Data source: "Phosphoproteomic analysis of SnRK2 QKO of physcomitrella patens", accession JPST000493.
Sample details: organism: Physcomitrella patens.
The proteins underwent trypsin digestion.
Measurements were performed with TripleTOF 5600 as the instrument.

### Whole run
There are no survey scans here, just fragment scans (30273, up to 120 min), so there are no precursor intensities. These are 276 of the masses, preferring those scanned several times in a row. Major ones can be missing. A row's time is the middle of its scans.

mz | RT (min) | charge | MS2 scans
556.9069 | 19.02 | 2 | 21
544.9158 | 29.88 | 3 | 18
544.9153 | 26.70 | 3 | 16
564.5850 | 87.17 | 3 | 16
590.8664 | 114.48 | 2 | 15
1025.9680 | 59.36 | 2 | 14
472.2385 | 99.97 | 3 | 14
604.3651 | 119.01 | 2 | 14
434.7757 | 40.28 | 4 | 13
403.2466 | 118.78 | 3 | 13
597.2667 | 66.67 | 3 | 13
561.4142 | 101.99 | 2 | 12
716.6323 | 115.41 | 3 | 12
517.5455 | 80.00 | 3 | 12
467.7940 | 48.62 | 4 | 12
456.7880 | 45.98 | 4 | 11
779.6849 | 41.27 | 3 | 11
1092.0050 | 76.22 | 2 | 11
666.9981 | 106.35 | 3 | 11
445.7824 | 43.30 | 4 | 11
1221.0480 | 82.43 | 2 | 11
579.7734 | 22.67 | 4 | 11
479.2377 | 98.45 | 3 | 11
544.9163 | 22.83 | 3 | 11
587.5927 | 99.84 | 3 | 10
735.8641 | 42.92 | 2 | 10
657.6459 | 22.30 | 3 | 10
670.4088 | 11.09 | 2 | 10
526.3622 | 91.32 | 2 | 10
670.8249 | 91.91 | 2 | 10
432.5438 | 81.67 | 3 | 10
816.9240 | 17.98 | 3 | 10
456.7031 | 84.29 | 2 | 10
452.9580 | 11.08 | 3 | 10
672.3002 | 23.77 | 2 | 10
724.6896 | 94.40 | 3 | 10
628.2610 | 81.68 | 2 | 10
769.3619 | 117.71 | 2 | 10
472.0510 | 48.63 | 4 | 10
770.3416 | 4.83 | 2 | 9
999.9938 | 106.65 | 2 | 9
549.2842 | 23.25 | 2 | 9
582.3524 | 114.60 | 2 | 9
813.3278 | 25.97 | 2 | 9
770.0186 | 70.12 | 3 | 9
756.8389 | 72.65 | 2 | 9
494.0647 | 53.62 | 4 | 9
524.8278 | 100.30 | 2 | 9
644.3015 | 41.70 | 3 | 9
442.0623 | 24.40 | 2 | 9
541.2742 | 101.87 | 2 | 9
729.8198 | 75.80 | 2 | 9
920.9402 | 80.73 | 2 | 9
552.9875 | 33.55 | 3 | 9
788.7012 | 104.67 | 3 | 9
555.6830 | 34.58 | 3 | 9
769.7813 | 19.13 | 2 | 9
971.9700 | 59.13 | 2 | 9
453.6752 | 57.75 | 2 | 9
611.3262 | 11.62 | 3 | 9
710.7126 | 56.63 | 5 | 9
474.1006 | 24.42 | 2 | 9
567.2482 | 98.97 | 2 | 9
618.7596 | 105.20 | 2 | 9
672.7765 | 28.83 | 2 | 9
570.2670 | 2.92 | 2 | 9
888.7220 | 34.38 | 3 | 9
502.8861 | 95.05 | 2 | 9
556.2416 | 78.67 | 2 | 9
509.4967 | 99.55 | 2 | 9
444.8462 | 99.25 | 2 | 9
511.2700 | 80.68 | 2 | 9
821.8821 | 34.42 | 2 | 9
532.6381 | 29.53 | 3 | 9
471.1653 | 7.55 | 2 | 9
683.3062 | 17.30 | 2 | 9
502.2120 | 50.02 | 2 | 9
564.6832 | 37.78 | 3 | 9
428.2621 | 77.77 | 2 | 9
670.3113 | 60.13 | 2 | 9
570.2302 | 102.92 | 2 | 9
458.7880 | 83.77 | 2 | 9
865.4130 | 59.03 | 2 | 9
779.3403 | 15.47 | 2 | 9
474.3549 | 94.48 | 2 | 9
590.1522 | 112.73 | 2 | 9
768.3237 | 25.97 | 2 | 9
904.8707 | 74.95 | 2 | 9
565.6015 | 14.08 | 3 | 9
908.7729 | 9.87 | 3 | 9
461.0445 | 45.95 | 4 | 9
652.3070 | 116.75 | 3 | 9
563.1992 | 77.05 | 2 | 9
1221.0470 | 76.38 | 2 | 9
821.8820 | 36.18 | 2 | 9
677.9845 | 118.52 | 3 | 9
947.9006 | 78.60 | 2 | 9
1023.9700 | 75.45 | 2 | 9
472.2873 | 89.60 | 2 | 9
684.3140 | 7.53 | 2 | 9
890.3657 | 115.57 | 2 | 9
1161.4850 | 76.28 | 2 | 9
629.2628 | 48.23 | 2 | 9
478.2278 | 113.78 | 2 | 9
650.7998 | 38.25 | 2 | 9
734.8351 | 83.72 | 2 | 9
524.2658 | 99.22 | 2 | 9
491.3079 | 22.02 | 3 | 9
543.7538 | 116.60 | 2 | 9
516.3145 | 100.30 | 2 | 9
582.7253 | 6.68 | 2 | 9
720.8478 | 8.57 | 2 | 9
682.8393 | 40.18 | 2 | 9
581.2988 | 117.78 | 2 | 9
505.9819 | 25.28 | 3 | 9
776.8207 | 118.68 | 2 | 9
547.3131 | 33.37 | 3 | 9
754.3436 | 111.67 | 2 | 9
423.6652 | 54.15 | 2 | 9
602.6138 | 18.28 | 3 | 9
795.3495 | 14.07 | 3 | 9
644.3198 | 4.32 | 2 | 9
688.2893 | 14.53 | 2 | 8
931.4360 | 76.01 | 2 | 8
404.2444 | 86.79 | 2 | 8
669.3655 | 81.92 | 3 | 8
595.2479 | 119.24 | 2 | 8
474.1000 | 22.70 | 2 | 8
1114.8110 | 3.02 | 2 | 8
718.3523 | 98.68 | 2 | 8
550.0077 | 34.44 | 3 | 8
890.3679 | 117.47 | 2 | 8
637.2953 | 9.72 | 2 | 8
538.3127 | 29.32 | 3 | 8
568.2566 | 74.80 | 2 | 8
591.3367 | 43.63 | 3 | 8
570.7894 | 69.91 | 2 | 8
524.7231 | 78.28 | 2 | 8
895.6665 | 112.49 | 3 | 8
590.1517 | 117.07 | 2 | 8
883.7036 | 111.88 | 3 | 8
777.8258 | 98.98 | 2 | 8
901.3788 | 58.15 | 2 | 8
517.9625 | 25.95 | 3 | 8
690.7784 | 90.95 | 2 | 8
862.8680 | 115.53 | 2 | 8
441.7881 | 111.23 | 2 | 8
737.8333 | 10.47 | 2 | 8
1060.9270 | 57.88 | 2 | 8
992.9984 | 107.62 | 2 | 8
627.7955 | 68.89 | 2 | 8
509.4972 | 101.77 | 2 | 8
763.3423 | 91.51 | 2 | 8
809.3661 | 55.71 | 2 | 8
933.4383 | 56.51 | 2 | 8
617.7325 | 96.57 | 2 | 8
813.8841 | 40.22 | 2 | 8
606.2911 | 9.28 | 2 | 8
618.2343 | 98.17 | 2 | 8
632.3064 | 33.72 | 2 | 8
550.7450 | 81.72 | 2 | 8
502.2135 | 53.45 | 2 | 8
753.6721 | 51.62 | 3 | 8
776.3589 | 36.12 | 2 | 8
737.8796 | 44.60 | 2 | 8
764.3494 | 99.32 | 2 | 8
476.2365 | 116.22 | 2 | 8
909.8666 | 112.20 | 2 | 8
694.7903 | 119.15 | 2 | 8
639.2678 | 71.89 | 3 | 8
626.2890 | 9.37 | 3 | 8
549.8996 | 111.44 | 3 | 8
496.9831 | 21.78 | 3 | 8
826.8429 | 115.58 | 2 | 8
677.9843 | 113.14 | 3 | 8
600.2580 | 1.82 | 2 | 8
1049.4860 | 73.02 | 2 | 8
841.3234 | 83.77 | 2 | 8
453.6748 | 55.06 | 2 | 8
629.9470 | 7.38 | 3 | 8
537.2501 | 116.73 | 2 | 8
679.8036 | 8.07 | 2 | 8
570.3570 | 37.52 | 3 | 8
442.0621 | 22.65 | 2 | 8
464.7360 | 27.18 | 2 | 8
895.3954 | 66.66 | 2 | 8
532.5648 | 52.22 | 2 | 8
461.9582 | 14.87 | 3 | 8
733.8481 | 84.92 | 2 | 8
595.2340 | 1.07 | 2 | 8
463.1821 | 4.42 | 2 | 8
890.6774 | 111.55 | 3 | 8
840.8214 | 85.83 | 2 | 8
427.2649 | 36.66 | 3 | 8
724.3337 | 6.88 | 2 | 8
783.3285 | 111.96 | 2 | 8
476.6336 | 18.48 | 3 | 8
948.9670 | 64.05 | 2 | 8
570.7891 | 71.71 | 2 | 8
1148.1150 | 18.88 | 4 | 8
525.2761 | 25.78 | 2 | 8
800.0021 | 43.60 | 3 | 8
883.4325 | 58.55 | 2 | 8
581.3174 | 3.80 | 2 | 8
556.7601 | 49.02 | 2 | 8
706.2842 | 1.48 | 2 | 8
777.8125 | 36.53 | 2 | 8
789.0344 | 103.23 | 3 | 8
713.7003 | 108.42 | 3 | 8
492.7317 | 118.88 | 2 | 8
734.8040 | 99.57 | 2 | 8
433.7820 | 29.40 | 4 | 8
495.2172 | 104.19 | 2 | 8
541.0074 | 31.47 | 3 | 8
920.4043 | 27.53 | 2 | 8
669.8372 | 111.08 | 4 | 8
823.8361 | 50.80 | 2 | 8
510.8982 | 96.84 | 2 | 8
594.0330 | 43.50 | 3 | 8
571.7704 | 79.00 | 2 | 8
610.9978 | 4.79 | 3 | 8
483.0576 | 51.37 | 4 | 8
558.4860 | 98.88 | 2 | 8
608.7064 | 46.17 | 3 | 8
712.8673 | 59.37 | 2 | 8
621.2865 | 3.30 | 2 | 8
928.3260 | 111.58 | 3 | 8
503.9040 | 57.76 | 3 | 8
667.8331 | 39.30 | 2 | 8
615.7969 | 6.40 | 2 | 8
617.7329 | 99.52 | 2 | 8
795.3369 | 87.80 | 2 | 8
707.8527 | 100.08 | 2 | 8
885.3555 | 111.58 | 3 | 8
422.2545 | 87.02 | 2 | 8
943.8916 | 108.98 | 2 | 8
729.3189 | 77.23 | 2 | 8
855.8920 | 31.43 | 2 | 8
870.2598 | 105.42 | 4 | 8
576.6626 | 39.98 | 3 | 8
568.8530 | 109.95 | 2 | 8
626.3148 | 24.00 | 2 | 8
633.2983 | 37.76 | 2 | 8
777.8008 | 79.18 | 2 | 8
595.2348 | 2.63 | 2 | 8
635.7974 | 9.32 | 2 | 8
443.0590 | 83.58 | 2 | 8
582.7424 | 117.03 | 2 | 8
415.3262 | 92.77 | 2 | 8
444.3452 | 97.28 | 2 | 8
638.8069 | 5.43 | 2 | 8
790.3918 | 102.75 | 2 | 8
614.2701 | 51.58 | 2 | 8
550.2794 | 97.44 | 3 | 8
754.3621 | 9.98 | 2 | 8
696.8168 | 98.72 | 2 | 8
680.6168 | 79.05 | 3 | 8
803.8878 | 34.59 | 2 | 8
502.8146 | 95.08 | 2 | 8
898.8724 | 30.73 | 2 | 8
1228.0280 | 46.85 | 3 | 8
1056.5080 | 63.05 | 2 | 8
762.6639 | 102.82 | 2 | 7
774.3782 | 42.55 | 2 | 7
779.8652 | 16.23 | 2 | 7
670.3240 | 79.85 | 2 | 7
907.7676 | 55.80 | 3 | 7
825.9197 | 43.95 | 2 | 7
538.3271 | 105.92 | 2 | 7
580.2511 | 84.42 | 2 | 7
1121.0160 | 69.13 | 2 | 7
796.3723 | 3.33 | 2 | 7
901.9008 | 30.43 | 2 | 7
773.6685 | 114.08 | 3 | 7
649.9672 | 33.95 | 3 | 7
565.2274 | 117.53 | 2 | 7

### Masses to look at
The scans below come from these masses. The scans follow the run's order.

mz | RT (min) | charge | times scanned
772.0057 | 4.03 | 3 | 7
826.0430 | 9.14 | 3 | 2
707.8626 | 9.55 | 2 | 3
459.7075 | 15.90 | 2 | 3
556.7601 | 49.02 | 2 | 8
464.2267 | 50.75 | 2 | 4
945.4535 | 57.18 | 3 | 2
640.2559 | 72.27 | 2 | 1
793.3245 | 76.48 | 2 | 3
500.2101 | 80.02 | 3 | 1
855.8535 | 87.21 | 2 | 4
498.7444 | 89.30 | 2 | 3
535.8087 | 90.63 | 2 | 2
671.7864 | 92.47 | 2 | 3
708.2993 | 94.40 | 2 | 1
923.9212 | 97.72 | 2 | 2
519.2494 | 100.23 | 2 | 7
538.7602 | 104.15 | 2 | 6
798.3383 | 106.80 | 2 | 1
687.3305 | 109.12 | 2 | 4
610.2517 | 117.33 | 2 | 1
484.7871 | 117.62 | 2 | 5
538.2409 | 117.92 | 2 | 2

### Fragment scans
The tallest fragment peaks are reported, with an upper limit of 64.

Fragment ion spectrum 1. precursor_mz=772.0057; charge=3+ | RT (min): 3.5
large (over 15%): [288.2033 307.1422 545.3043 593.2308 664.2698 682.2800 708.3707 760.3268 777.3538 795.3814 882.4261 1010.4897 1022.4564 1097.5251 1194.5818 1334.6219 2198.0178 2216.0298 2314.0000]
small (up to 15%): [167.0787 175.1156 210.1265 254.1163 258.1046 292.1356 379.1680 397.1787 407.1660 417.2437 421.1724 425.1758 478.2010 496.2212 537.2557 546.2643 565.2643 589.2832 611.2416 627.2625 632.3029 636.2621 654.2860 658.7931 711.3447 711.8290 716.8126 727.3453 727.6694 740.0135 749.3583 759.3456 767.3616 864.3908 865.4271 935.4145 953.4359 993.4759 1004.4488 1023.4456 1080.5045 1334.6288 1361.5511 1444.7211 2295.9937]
Annotated peaks: 175.12 [y1]; 288.20 [y2]; 417.24 [y3]; 545.30 [y4]; 708.37 [y5]; 882.43 [y7]; 1010.49 [y8]; 1097.53 [y9]; 1194.58 [y10]; 1361.55 [y11]; 716.81 [y12²⁺]; 760.33 [y13²⁺]; 425.18 [b4]; 496.22 [b5]; 611.24 [b6]; 682.28 [b7]; 953.44 [b10]; 993.48 [y8-NH3]; 1080.50 [y9-NH3]; 589.28 [y10-NH3²⁺]; 632.30 [y11-H3PO4²⁺]; 1334.63 [y12-H3PO4]; 711.34 [y13-H3PO4²⁺]; 407.17 [b4-H2O]; 478.20 [b5-H2O]; 593.23 [b6-H2O]; 664.27 [b7-H2O]; 777.35 [b8-H2O]; 864.39 [b9-H2O]; 935.41 [b10-H2O]; 1022.46 [b11-H3PO4]; 1334.62 [b14-H3PO4]; 654.29 [a7]; 2314.00 [precursor]; 421.17 [int. YQE]
Possible sequences: {"ETGHADAISAS(+79.97)PSQSSYQELR": "99%"}

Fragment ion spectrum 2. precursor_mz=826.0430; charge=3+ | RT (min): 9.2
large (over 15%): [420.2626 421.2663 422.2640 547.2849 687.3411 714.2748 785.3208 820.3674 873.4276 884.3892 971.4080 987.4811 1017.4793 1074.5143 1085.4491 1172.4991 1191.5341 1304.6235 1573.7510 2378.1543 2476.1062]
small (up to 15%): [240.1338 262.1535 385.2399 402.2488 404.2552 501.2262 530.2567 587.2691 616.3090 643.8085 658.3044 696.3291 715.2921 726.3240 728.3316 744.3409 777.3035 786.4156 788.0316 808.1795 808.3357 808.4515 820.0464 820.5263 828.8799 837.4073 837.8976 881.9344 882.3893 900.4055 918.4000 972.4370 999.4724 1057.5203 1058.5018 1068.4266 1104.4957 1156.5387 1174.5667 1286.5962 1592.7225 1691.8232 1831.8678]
Annotated peaks: 262.15 [y2]; 547.28 [y5]; 714.27 [y6]; 785.32 [y7]; 884.39 [y8]; 971.41 [y9]; 1085.45 [y10]; 1172.50 [y11]; 744.34 [b6]; 918.40 [b8]; 1017.48 [b9]; 1104.50 [b10]; 1191.53 [b11]; 1304.62 [b12]; 696.33 [b13²⁺]; 1592.72 [b15]; 1691.82 [b16]; 881.93 [b17²⁺]; 530.26 [y5-NH3]; 616.31 [y6-H3PO4]; 687.34 [y7-H3PO4]; 786.42 [y8-H3PO4]; 873.43 [y9-H3PO4]; 987.48 [y10-H3PO4]; 1068.43 [y10-NH3]; 1074.51 [y11-H3PO4]; 240.13 [b2-H2O]; 726.32 [b6-H2O]; 900.41 [b8-H2O]; 999.47 [b9-H2O]; 587.27 [b11-H2O²⁺]; 1286.60 [b12-H2O]; 643.81 [b12-H2O²⁺]; 837.41 [b16-H2O²⁺]; 837.90 [b16-NH3²⁺]; 1831.87 [b18-H3PO4]; 820.05 [precursor-H2O³⁺]; 820.37 [precursor-NH3³⁺]; 2476.11 [precursor]
Possible sequences: {"EKLEEDSSVSSLSNSVAS(+79.97)PSTSR": "99%"}

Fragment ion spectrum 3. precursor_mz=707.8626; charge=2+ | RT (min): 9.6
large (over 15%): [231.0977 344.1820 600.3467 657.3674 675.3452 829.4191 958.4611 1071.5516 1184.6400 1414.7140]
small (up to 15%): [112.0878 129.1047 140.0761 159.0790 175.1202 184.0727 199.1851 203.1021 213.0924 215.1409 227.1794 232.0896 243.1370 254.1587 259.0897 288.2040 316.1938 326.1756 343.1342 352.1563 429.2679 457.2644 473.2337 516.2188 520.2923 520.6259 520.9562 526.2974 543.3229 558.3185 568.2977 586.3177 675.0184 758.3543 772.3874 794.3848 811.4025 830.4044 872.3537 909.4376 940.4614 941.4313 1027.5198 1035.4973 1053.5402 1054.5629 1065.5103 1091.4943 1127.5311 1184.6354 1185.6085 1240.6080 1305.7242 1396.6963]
Annotated peaks: 175.12 [y1]; 288.20 [y2]; 543.32 [y5]; 600.35 [y6]; 657.37 [y7]; 772.39 [y8]; 829.42 [y9]; 958.46 [y10]; 1071.55 [y11]; 1184.64 [y12]; 231.10 [b2]; 344.18 [b3]; 457.26 [b4]; 586.32 [b5]; 758.35 [b7]; 1127.53 [b12]; 1240.61 [b13]; 526.30 [y5-NH3]; 811.40 [y9-H2O]; 940.46 [y10-H2O]; 941.43 [y10-NH3]; 1053.54 [y11-H2O]; 326.18 [b3-H2O]; 568.30 [b5-H2O]; 203.10 [a2]; 558.32 [a5]; 1414.71 [precursor]; 215.14 [int. TL]; 112.09 [immonium R-NH3]
Possible sequences: {"TEILEGDGGPGTLR": "99%"}

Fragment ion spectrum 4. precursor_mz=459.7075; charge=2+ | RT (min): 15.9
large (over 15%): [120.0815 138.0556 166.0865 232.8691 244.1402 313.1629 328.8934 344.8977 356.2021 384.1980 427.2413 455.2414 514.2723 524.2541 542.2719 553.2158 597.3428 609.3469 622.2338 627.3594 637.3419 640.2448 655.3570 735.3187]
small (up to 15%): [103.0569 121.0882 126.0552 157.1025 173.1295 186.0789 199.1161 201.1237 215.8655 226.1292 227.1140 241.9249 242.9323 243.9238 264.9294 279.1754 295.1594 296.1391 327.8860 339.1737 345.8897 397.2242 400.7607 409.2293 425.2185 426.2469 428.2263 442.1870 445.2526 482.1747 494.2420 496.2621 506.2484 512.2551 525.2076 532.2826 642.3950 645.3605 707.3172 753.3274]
Annotated peaks: 166.09 [y1]; 244.14 [b2]; 482.17 [b4]; 553.22 [b5]; 640.24 [b6]; 753.33 [b7]; 226.13 [b2-H2O]; 227.11 [b2-NH3]; 313.16 [b3-H3PO4]; 384.20 [b4-H3PO4]; 455.24 [b5-H3PO4]; 542.27 [b6-H3PO4]; 622.23 [b6-H2O]; 655.36 [b7-H3PO4]; 735.32 [b7-H2O]; 173.13 [int. SL-CO]; 201.12 [int. SL]; 120.08 [immonium F]
Possible sequences: {"RSS(+79.97)AASLF": "45%", "RSS(+79.97)AASIF": "45%", "RS(+79.97)SAASLF": "5%"}

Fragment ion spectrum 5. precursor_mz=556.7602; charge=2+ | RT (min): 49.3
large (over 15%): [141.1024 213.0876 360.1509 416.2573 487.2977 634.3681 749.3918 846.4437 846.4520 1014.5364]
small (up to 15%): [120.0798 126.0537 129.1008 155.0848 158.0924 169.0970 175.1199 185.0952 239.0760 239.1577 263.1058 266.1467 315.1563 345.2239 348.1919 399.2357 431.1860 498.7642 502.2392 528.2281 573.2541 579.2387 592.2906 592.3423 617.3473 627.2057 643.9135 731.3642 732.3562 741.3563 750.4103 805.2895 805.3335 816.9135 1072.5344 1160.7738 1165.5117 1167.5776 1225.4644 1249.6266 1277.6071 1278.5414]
Annotated peaks: 175.12 [y1]; 345.22 [y3]; 416.26 [y4]; 487.30 [y5]; 634.37 [y6]; 749.39 [y7]; 846.44 [y8]; 158.09 [y1-NH3]; 399.24 [y4-NH3]; 169.10 [b2-H3PO4]; 266.15 [b3-H3PO4]; 741.36 [b8-H3PO4]; 239.08 [a2]; 213.09 [int. PD]; 120.08 [immonium F]
Possible sequences: {"S(+79.97)VPDFAAAVR": "99%"}

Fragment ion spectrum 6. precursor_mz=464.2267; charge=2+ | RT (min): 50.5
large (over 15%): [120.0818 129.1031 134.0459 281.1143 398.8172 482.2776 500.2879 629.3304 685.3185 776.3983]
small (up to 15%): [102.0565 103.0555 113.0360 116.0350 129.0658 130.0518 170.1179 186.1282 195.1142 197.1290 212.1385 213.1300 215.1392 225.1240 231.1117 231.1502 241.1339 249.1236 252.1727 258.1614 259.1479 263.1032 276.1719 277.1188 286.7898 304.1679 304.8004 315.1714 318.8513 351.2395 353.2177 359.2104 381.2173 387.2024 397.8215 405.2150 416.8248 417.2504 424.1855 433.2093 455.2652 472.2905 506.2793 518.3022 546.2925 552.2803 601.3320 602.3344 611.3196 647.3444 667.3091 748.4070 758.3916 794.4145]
Annotated peaks: none made
Possible sequences: no reliable match

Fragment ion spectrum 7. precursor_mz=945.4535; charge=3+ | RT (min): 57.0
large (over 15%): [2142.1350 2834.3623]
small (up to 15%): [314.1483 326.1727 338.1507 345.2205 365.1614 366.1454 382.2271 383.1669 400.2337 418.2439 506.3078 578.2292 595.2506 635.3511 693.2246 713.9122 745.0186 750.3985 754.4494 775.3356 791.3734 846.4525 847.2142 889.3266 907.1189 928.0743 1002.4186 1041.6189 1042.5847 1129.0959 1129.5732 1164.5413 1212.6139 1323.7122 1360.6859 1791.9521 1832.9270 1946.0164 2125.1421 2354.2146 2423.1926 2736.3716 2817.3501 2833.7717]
Annotated peaks: 506.31 [y4]; 635.35 [y5]; 1360.69 [y12]; 1832.93 [y16]; 1946.02 [y17]; 2142.14 [y19]; 1129.10 [y20²⁺]; 2354.21 [y21]; 314.15 [b4]; 693.22 [b7]; 1002.42 [b10]; 383.17 [b5-H3PO4]; 595.25 [b7-H3PO4]; 791.37 [b9-H3PO4]; 2834.36 [precursor]
Possible sequences: {"AGANS(+79.97)PDPVISTQRPVSNVNDEFLAR": "90%"}

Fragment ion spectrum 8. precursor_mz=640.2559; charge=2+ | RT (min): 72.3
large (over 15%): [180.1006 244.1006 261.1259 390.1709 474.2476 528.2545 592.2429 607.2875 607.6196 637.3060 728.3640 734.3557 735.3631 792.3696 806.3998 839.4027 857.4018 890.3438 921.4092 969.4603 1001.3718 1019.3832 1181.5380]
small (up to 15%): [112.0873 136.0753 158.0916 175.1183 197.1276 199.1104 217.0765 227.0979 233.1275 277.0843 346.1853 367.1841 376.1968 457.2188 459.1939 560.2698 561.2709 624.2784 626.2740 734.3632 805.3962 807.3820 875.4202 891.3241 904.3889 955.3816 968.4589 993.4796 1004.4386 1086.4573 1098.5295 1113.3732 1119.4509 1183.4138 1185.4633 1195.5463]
Annotated peaks: 175.12 [y1]; 376.20 [y3]; 890.34 [y7]; 1019.38 [y8]; 261.13 [b2]; 390.17 [b3]; 158.09 [y1-NH3]; 592.24 [y5-H3PO4]; 792.37 [y7-H3PO4]; 921.41 [y8-H3PO4]; 955.38 [y8-CH4SO]; 1001.37 [y8-H2O]; 197.13 [b2-CH4SO]; 459.19 [b4-H2O]; 233.13 [a2]; 112.09 [immonium R-NH3]
Possible sequences: {"LM(+15.99)ESLM(+15.99)S(+79.97)SNR": "85%", "LM(+15.99)ESLM(+15.99)SS(+79.97)NR": "5%"}
Localization is not certain.

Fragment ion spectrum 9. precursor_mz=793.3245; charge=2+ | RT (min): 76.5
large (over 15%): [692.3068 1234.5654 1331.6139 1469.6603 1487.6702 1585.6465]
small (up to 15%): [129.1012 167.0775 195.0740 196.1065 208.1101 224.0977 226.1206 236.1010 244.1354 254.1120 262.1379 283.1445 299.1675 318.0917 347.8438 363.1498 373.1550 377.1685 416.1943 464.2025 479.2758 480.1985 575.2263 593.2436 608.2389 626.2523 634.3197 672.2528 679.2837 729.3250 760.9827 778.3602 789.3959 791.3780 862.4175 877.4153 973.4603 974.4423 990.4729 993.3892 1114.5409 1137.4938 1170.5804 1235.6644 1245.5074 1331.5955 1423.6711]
Annotated peaks: 262.14 [y2]; 377.17 [y3]; 464.20 [y4]; 593.24 [y5]; 692.31 [y6]; 791.38 [y7]; 862.42 [y8]; 990.47 [y9]; 1137.49 [y10]; 1234.57 [y11]; 1331.61 [y12]; 129.10 [y1-H2O]; 575.23 [y5-H2O]; 973.46 [y9-NH3]; 254.11 [b3-H3PO4]; 626.25 [b6-H3PO4]; 1585.65 [precursor]; 318.09 [int. SDD]; 373.16 [int. PM(+15.99)Q]
Possible sequences: {"SS(+79.97)PPM(+15.99)QAVVESDDK": "65%", "S(+79.97)SPPM(+15.99)QAVVESDDK": "30%"}
Localization is not certain.

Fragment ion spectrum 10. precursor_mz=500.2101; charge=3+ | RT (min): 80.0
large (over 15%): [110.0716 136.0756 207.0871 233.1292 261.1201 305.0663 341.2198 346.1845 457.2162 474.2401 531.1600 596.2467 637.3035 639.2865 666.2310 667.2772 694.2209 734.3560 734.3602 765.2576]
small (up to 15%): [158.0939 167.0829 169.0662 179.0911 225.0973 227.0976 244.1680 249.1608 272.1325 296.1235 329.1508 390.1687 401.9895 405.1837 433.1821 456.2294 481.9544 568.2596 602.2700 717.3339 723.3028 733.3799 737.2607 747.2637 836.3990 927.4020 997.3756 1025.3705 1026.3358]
Annotated peaks: 346.18 [y4]; 474.24 [y5]; 637.30 [y6]; 734.36 [y7]; 305.07 [b2]; 531.16 [b4]; 694.22 [b5]; 765.26 [b6]; 1025.37 [b8]; 158.09 [y1-NH3]; 272.13 [y3-NH3]; 457.22 [y5-NH3]; 717.33 [y7-NH3]; 207.09 [b2-H3PO4]; 433.18 [b4-H3PO4]; 596.25 [b5-H3PO4]; 667.28 [b6-H3PO4]; 927.40 [b8-H3PO4]; 666.23 [a5]; 737.26 [a6]; 997.38 [a8]; 110.07 [immonium H]; 136.08 [immonium Y]
Possible sequences: {"HS(+79.97)PEYAPYQGGGR": "99%"}

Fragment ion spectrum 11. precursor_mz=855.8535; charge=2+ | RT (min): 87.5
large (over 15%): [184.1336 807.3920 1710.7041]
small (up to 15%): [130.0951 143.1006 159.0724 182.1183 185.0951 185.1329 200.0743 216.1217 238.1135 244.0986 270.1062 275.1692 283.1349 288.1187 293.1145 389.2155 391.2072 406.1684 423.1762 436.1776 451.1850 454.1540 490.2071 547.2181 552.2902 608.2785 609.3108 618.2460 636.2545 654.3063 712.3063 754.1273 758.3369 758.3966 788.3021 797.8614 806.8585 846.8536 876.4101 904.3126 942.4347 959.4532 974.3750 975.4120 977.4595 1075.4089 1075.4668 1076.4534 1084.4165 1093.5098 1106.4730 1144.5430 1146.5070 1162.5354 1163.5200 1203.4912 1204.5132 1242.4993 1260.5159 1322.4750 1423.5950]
Annotated peaks: 275.17 [y2]; 389.22 [y3]; 609.31 [y5]; 807.39 [y7]; 1075.47 [y9]; 1203.49 [y11]; 1260.52 [y12]; 1423.60 [y13]; 712.31 [y13²⁺]; 288.12 [b3]; 451.19 [b4]; 636.25 [b7]; 904.31 [b9]; 1322.48 [b13]; 876.41 [y8-H3PO4]; 977.46 [y9-H3PO4]; 1162.54 [y12-H3PO4]; 1242.50 [y12-H2O]; 270.11 [b3-H2O]; 547.22 [b6-H2O]; 618.25 [b7-H2O]; 1084.42 [b11-H2O]; 806.86 [precursor-H3PO4²⁺]; 846.85 [precursor-H2O²⁺]; 1710.70 [precursor]
Possible sequences: {"ASEYGGATS(+79.97)PTGYNQK": "95%"}

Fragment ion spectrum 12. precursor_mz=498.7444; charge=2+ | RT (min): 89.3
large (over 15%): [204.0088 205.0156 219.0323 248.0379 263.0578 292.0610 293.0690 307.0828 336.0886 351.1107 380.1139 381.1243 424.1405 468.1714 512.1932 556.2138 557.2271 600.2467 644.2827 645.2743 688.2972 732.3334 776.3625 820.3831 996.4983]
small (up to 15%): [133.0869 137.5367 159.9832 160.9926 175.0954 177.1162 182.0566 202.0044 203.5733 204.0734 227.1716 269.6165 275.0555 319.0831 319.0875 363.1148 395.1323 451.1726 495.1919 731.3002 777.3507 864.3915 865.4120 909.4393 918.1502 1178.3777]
Annotated peaks: none made
Possible sequences: no peptide assigned

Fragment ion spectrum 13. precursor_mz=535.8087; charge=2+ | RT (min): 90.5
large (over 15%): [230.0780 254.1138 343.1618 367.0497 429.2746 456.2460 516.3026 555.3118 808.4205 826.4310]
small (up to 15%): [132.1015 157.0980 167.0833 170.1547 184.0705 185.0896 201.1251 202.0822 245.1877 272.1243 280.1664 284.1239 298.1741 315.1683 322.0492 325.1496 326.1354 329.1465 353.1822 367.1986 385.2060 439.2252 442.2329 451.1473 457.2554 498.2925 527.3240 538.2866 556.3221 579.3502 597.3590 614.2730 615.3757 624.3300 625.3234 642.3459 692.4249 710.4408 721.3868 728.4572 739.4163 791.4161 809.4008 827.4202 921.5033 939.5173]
Annotated peaks: 132.10 [y1]; 245.19 [y2]; 429.27 [y4]; 516.30 [y5]; 615.38 [y6]; 728.46 [y7]; 230.08 [b2]; 343.16 [b3]; 456.25 [b4]; 555.31 [b5]; 642.35 [b6]; 826.43 [b8]; 939.52 [b9]; 498.29 [y5-H2O]; 597.36 [y6-H2O]; 710.44 [y7-H2O]; 325.15 [b3-H2O]; 326.14 [b3-NH3]; 439.23 [b4-NH3]; 538.29 [b5-NH3]; 624.33 [b6-H2O]; 625.32 [b6-NH3]; 721.39 [b7-H2O]; 808.42 [b8-H2O]; 809.40 [b8-NH3]; 921.50 [b9-H2O]; 202.08 [a2]; 315.17 [a3]; 201.13 [int. SI]; 254.11 [int. SPS-H2O]; 272.12 [int. SPS]; 280.17 [int. PSI-H2O]; 298.17 [int. PSI]; 385.21 [int. SPSI]
Possible sequences: {"NDIIVSPSIL": "99%"}

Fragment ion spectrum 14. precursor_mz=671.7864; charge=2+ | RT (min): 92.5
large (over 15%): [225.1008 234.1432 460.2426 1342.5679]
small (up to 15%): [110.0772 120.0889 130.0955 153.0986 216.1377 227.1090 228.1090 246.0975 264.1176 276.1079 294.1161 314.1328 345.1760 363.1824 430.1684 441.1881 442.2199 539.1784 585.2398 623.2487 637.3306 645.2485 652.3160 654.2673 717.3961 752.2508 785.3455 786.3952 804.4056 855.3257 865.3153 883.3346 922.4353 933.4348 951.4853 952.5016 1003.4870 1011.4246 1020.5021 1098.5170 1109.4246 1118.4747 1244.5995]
Annotated peaks: 234.14 [y2]; 363.18 [y3]; 460.24 [y4]; 804.41 [y8]; 951.49 [y9]; 1118.47 [y10]; 225.10 [b2]; 883.33 [b8]; 1109.42 [b10]; 216.14 [y2-H2O]; 345.18 [y3-H2O]; 786.40 [y8-H2O]; 1020.50 [y10-H3PO4]; 294.12 [b3-H3PO4]; 441.19 [b4-H3PO4]; 585.24 [b6-H3PO4]; 752.25 [b7-H2O]; 785.35 [b8-H3PO4]; 865.32 [b8-H2O]; 1342.57 [precursor]; 314.13 [int. PES]
Possible sequences: {"SHS(+79.97)FSGSIPESK": "99%"}

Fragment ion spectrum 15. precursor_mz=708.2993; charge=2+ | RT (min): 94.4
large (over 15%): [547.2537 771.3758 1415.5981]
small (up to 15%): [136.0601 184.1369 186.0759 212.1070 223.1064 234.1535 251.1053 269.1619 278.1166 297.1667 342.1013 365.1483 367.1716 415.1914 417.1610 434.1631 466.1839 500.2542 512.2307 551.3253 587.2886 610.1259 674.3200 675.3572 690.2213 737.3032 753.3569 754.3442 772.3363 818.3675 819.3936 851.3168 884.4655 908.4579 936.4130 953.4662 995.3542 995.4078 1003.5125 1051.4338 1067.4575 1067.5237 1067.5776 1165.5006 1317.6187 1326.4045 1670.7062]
Annotated peaks: 500.25 [y4]; 587.29 [y5]; 674.32 [y6]; 771.38 [y7]; 884.47 [y8]; 1165.50 [y10]; 251.11 [b2]; 365.15 [b3]; 753.36 [y7-H2O]; 754.34 [y7-NH3]; 953.47 [y9-H3PO4]; 1067.52 [y10-H3PO4]; 434.16 [b4-H3PO4]; 547.25 [b5-H3PO4]; 818.37 [b8-H3PO4]; 223.11 [a2]; 1415.60 [precursor]
Possible sequences: {"SYNS(+79.97)LPSSPNNR": "99%"}

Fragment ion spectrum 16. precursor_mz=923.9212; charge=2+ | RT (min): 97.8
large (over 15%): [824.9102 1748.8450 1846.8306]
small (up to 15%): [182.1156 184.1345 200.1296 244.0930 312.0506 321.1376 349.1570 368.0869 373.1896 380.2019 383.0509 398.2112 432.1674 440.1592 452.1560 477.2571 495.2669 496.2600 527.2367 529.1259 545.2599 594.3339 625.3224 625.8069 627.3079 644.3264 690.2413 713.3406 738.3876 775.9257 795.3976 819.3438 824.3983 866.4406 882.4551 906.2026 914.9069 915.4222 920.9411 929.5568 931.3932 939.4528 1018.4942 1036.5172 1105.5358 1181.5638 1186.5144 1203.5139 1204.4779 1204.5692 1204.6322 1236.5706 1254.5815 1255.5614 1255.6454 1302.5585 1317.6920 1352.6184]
Annotated peaks: 398.21 [y4]; 495.27 [y5]; 594.33 [y6]; 738.39 [y8]; 795.40 [y9]; 882.46 [y10]; 939.45 [y11]; 1036.52 [y12]; 1203.51 [y13]; 1302.56 [y14]; 432.17 [b4]; 545.26 [b5]; 644.33 [b6]; 380.20 [y4-H2O]; 1018.49 [y12-H2O]; 1105.54 [y13-H3PO4]; 1317.69 [y15-H3PO4]; 824.40 [y18-H3PO4²⁺]; 527.24 [b5-H2O]; 627.31 [b6-NH3]; 713.34 [b7-H3PO4]; 1254.58 [b14-H3PO4]; 914.91 [precursor-H2O²⁺]; 915.42 [precursor-NH3²⁺]; 1846.83 [precursor]
Possible sequences: {"TSDQLVS(+79.97)PGSGSGVPGGHK": "99%"}

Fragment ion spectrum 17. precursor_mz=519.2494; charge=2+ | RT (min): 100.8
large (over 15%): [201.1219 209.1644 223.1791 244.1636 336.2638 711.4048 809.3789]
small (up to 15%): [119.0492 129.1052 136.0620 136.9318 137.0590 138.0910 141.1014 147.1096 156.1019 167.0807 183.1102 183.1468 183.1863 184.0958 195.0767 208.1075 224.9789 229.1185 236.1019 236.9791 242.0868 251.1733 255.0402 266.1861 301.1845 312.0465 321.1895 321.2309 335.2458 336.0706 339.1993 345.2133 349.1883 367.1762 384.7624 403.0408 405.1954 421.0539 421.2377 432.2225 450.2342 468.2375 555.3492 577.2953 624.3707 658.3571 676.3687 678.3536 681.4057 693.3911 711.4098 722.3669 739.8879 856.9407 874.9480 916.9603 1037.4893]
Annotated peaks: 244.16 [y2]; 345.21 [y3]; 555.35 [y5]; 809.38 [y7]; 405.20 [y7²⁺]; 229.12 [b2]; 624.37 [y6-H3PO4]; 711.40 [y7-H3PO4]; 201.12 [a2]; 1037.49 [precursor]
Possible sequences: {"DLSS(+79.97)PITPK": "80%", "DLS(+79.97)SPITPK": "20%"}
Localization is not certain.

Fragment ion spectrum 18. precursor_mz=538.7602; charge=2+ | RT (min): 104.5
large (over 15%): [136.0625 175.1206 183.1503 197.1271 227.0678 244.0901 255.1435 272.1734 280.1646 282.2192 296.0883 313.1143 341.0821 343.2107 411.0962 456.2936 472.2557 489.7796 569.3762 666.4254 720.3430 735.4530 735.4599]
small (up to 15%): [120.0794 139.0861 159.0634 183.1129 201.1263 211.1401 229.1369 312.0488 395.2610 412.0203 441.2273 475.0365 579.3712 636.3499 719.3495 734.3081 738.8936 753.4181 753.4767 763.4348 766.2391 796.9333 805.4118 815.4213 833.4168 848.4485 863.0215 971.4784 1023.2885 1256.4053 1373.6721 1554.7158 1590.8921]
Annotated peaks: 175.12 [y1]; 272.17 [y2]; 343.21 [y3]; 456.29 [y4]; 569.38 [y5]; 666.43 [y6]; 833.42 [y7]; 244.09 [b2]; 411.10 [b3]; 734.31 [b6]; 255.14 [y2-NH3]; 735.45 [y7-H3PO4]; 815.42 [y7-H2O]; 227.07 [b2-NH3]; 313.11 [b3-H3PO4]; 489.78 [precursor-H3PO4²⁺]
Possible sequences: {"DQS(+79.97)PLLAPR": "99%"}

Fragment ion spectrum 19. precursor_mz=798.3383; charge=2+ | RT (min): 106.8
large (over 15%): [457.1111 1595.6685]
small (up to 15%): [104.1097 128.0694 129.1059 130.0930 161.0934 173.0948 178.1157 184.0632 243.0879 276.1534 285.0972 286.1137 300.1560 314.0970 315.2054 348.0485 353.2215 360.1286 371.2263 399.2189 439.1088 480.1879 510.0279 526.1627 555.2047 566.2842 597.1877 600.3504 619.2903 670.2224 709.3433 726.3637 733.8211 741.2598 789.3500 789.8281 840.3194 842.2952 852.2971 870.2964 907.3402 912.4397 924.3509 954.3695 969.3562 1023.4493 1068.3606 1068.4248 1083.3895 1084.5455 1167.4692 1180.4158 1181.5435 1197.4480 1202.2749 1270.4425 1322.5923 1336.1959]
Annotated peaks: 276.15 [y2]; 870.30 [y5]; 969.36 [y6]; 1083.39 [y7]; 1197.45 [y8]; 300.16 [b3]; 399.22 [b4]; 726.36 [b7]; 912.44 [b9]; 852.30 [y5-H2O]; 1180.42 [y8-NH3]; 709.34 [b7-NH3]; 371.23 [a4]; 789.83 [precursor-NH3²⁺]
Possible sequences: {"ADLVNNVADC(+305.07)EK": "90%"}

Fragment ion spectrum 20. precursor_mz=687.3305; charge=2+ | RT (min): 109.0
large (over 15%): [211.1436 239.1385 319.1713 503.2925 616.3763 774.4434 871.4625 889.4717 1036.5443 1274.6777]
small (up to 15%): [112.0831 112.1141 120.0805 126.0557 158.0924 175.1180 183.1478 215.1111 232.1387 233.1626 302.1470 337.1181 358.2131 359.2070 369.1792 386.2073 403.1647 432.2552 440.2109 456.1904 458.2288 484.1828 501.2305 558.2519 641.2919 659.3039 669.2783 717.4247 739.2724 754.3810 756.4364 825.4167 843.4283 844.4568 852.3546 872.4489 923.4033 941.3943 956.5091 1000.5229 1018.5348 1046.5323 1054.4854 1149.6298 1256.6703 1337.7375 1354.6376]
Annotated peaks: 175.12 [y1]; 232.14 [y2]; 319.17 [y3]; 432.26 [y4]; 503.29 [y5]; 941.39 [b8]; 1054.49 [b9]; 158.09 [y1-NH3]; 215.11 [y2-NH3]; 302.15 [y3-NH3]; 852.35 [b7-H2O]; 843.43 [b8-H3PO4]; 923.40 [b8-H2O]; 956.51 [b9-H3PO4]; 120.08 [immonium F]
Possible sequences: {"T(+79.97)NLFSVQAISGR with an M+1 precursor": "20%", "TNLFS(+79.97)VQAISGR with an M+1 precursor": "20%"}
Localization is not certain.

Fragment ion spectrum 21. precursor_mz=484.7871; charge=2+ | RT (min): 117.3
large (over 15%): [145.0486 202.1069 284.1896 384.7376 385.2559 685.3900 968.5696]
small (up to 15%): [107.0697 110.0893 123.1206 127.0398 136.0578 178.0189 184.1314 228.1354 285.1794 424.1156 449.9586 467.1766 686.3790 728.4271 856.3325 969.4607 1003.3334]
Annotated peaks: none made
Possible sequences: no peptide assigned

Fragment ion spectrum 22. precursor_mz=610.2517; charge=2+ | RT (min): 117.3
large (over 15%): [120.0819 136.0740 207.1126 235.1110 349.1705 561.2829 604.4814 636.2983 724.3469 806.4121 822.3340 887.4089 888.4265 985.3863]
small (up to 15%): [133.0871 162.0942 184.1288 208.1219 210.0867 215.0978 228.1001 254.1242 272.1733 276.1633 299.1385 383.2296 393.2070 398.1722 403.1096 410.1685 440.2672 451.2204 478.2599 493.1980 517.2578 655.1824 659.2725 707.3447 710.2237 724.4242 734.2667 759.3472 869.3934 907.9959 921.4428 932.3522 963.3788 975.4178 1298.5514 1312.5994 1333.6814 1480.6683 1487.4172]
Annotated peaks: 478.26 [y4]; 659.27 [y5]; 822.33 [y6]; 985.39 [y7]; 493.20 [y7²⁺]; 235.11 [b2]; 398.17 [b3]; 561.28 [y5-H3PO4]; 724.35 [y6-H3PO4]; 887.41 [y7-H3PO4]; 975.42 [b8-H3PO4]; 207.11 [a2]; 120.08 [immonium F]; 136.07 [immonium Y]
Possible sequences: {"SFYYT(+79.97)TTEK": "70%", "SFYYTTT(+79.97)EK": "15%", "SFYYTT(+79.97)TEK": "10%"}
Localization is not certain.

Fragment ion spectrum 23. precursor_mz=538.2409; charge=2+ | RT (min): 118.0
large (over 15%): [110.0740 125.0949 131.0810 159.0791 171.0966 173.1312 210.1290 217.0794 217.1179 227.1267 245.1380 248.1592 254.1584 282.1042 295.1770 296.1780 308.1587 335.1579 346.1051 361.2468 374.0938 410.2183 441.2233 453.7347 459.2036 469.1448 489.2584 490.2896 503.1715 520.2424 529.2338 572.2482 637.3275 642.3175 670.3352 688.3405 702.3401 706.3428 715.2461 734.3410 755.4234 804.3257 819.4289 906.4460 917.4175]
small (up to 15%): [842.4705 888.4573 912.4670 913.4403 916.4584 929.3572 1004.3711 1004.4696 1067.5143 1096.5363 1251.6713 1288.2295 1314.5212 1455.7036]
Annotated peaks: 248.16 [y2]; 361.25 [y3]; 490.29 [y4]; 637.33 [y5]; 804.33 [y6]; 917.42 [y7]; 459.20 [y7²⁺]; 159.08 [b2]; 715.25 [b6]; 929.36 [b8]; 706.34 [y6-H3PO4]; 819.43 [y7-H3PO4]; 410.22 [y7-H3PO4²⁺]; 906.45 [y8-H3PO4]; 453.73 [y8-H3PO4²⁺]; 131.08 [a2]; 489.26 [precursor-H3PO4²⁺]; 529.23 [precursor-H2O²⁺]
Possible sequences: {"ASLS(+79.97)M(+15.99)ELTK": "99%"}

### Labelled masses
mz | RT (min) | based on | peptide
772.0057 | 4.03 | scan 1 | ETGHADAISAS(+79.97)PSQSSYQELR
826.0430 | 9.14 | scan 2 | EKLEEDSSVSSLSNSVAS(+79.97)PSTSR
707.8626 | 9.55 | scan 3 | TEILEGDGGPGTLR
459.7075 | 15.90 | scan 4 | RSS(+79.97)AASLF (site uncertain)
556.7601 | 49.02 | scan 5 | S(+79.97)VPDFAAAVR
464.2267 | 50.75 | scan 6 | unknown
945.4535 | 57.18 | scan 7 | AGANS(+79.97)PDPVISTQRPVSNVNDEFLAR
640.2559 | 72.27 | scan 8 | LM(+15.99)ESLM(+15.99)S(+79.97)SNR (site uncertain)
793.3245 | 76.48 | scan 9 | SS(+79.97)PPM(+15.99)QAVVESDDK (site uncertain)
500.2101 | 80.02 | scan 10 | HS(+79.97)PEYAPYQGGGR
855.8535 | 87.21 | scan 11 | ASEYGGATS(+79.97)PTGYNQK
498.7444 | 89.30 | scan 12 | unknown
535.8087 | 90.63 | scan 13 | NDIIVSPSIL
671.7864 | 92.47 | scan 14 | SHS(+79.97)FSGSIPESK
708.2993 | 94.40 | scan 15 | SYNS(+79.97)LPSSPNNR
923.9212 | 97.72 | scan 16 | TSDQLVS(+79.97)PGSGSGVPGGHK
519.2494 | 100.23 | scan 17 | DLSS(+79.97)PITPK (site uncertain)
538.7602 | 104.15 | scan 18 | DQS(+79.97)PLLAPR
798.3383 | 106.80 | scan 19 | ADLVNNVADC(+305.07)EK
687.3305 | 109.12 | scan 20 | T(+79.97)NLFSVQAISGR with an M+1 precursor (only a guess)
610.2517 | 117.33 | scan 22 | SFYYT(+79.97)TTEK (site uncertain)
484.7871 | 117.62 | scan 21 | unknown
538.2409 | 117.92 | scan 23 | ASLS(+79.97)M(+15.99)ELTK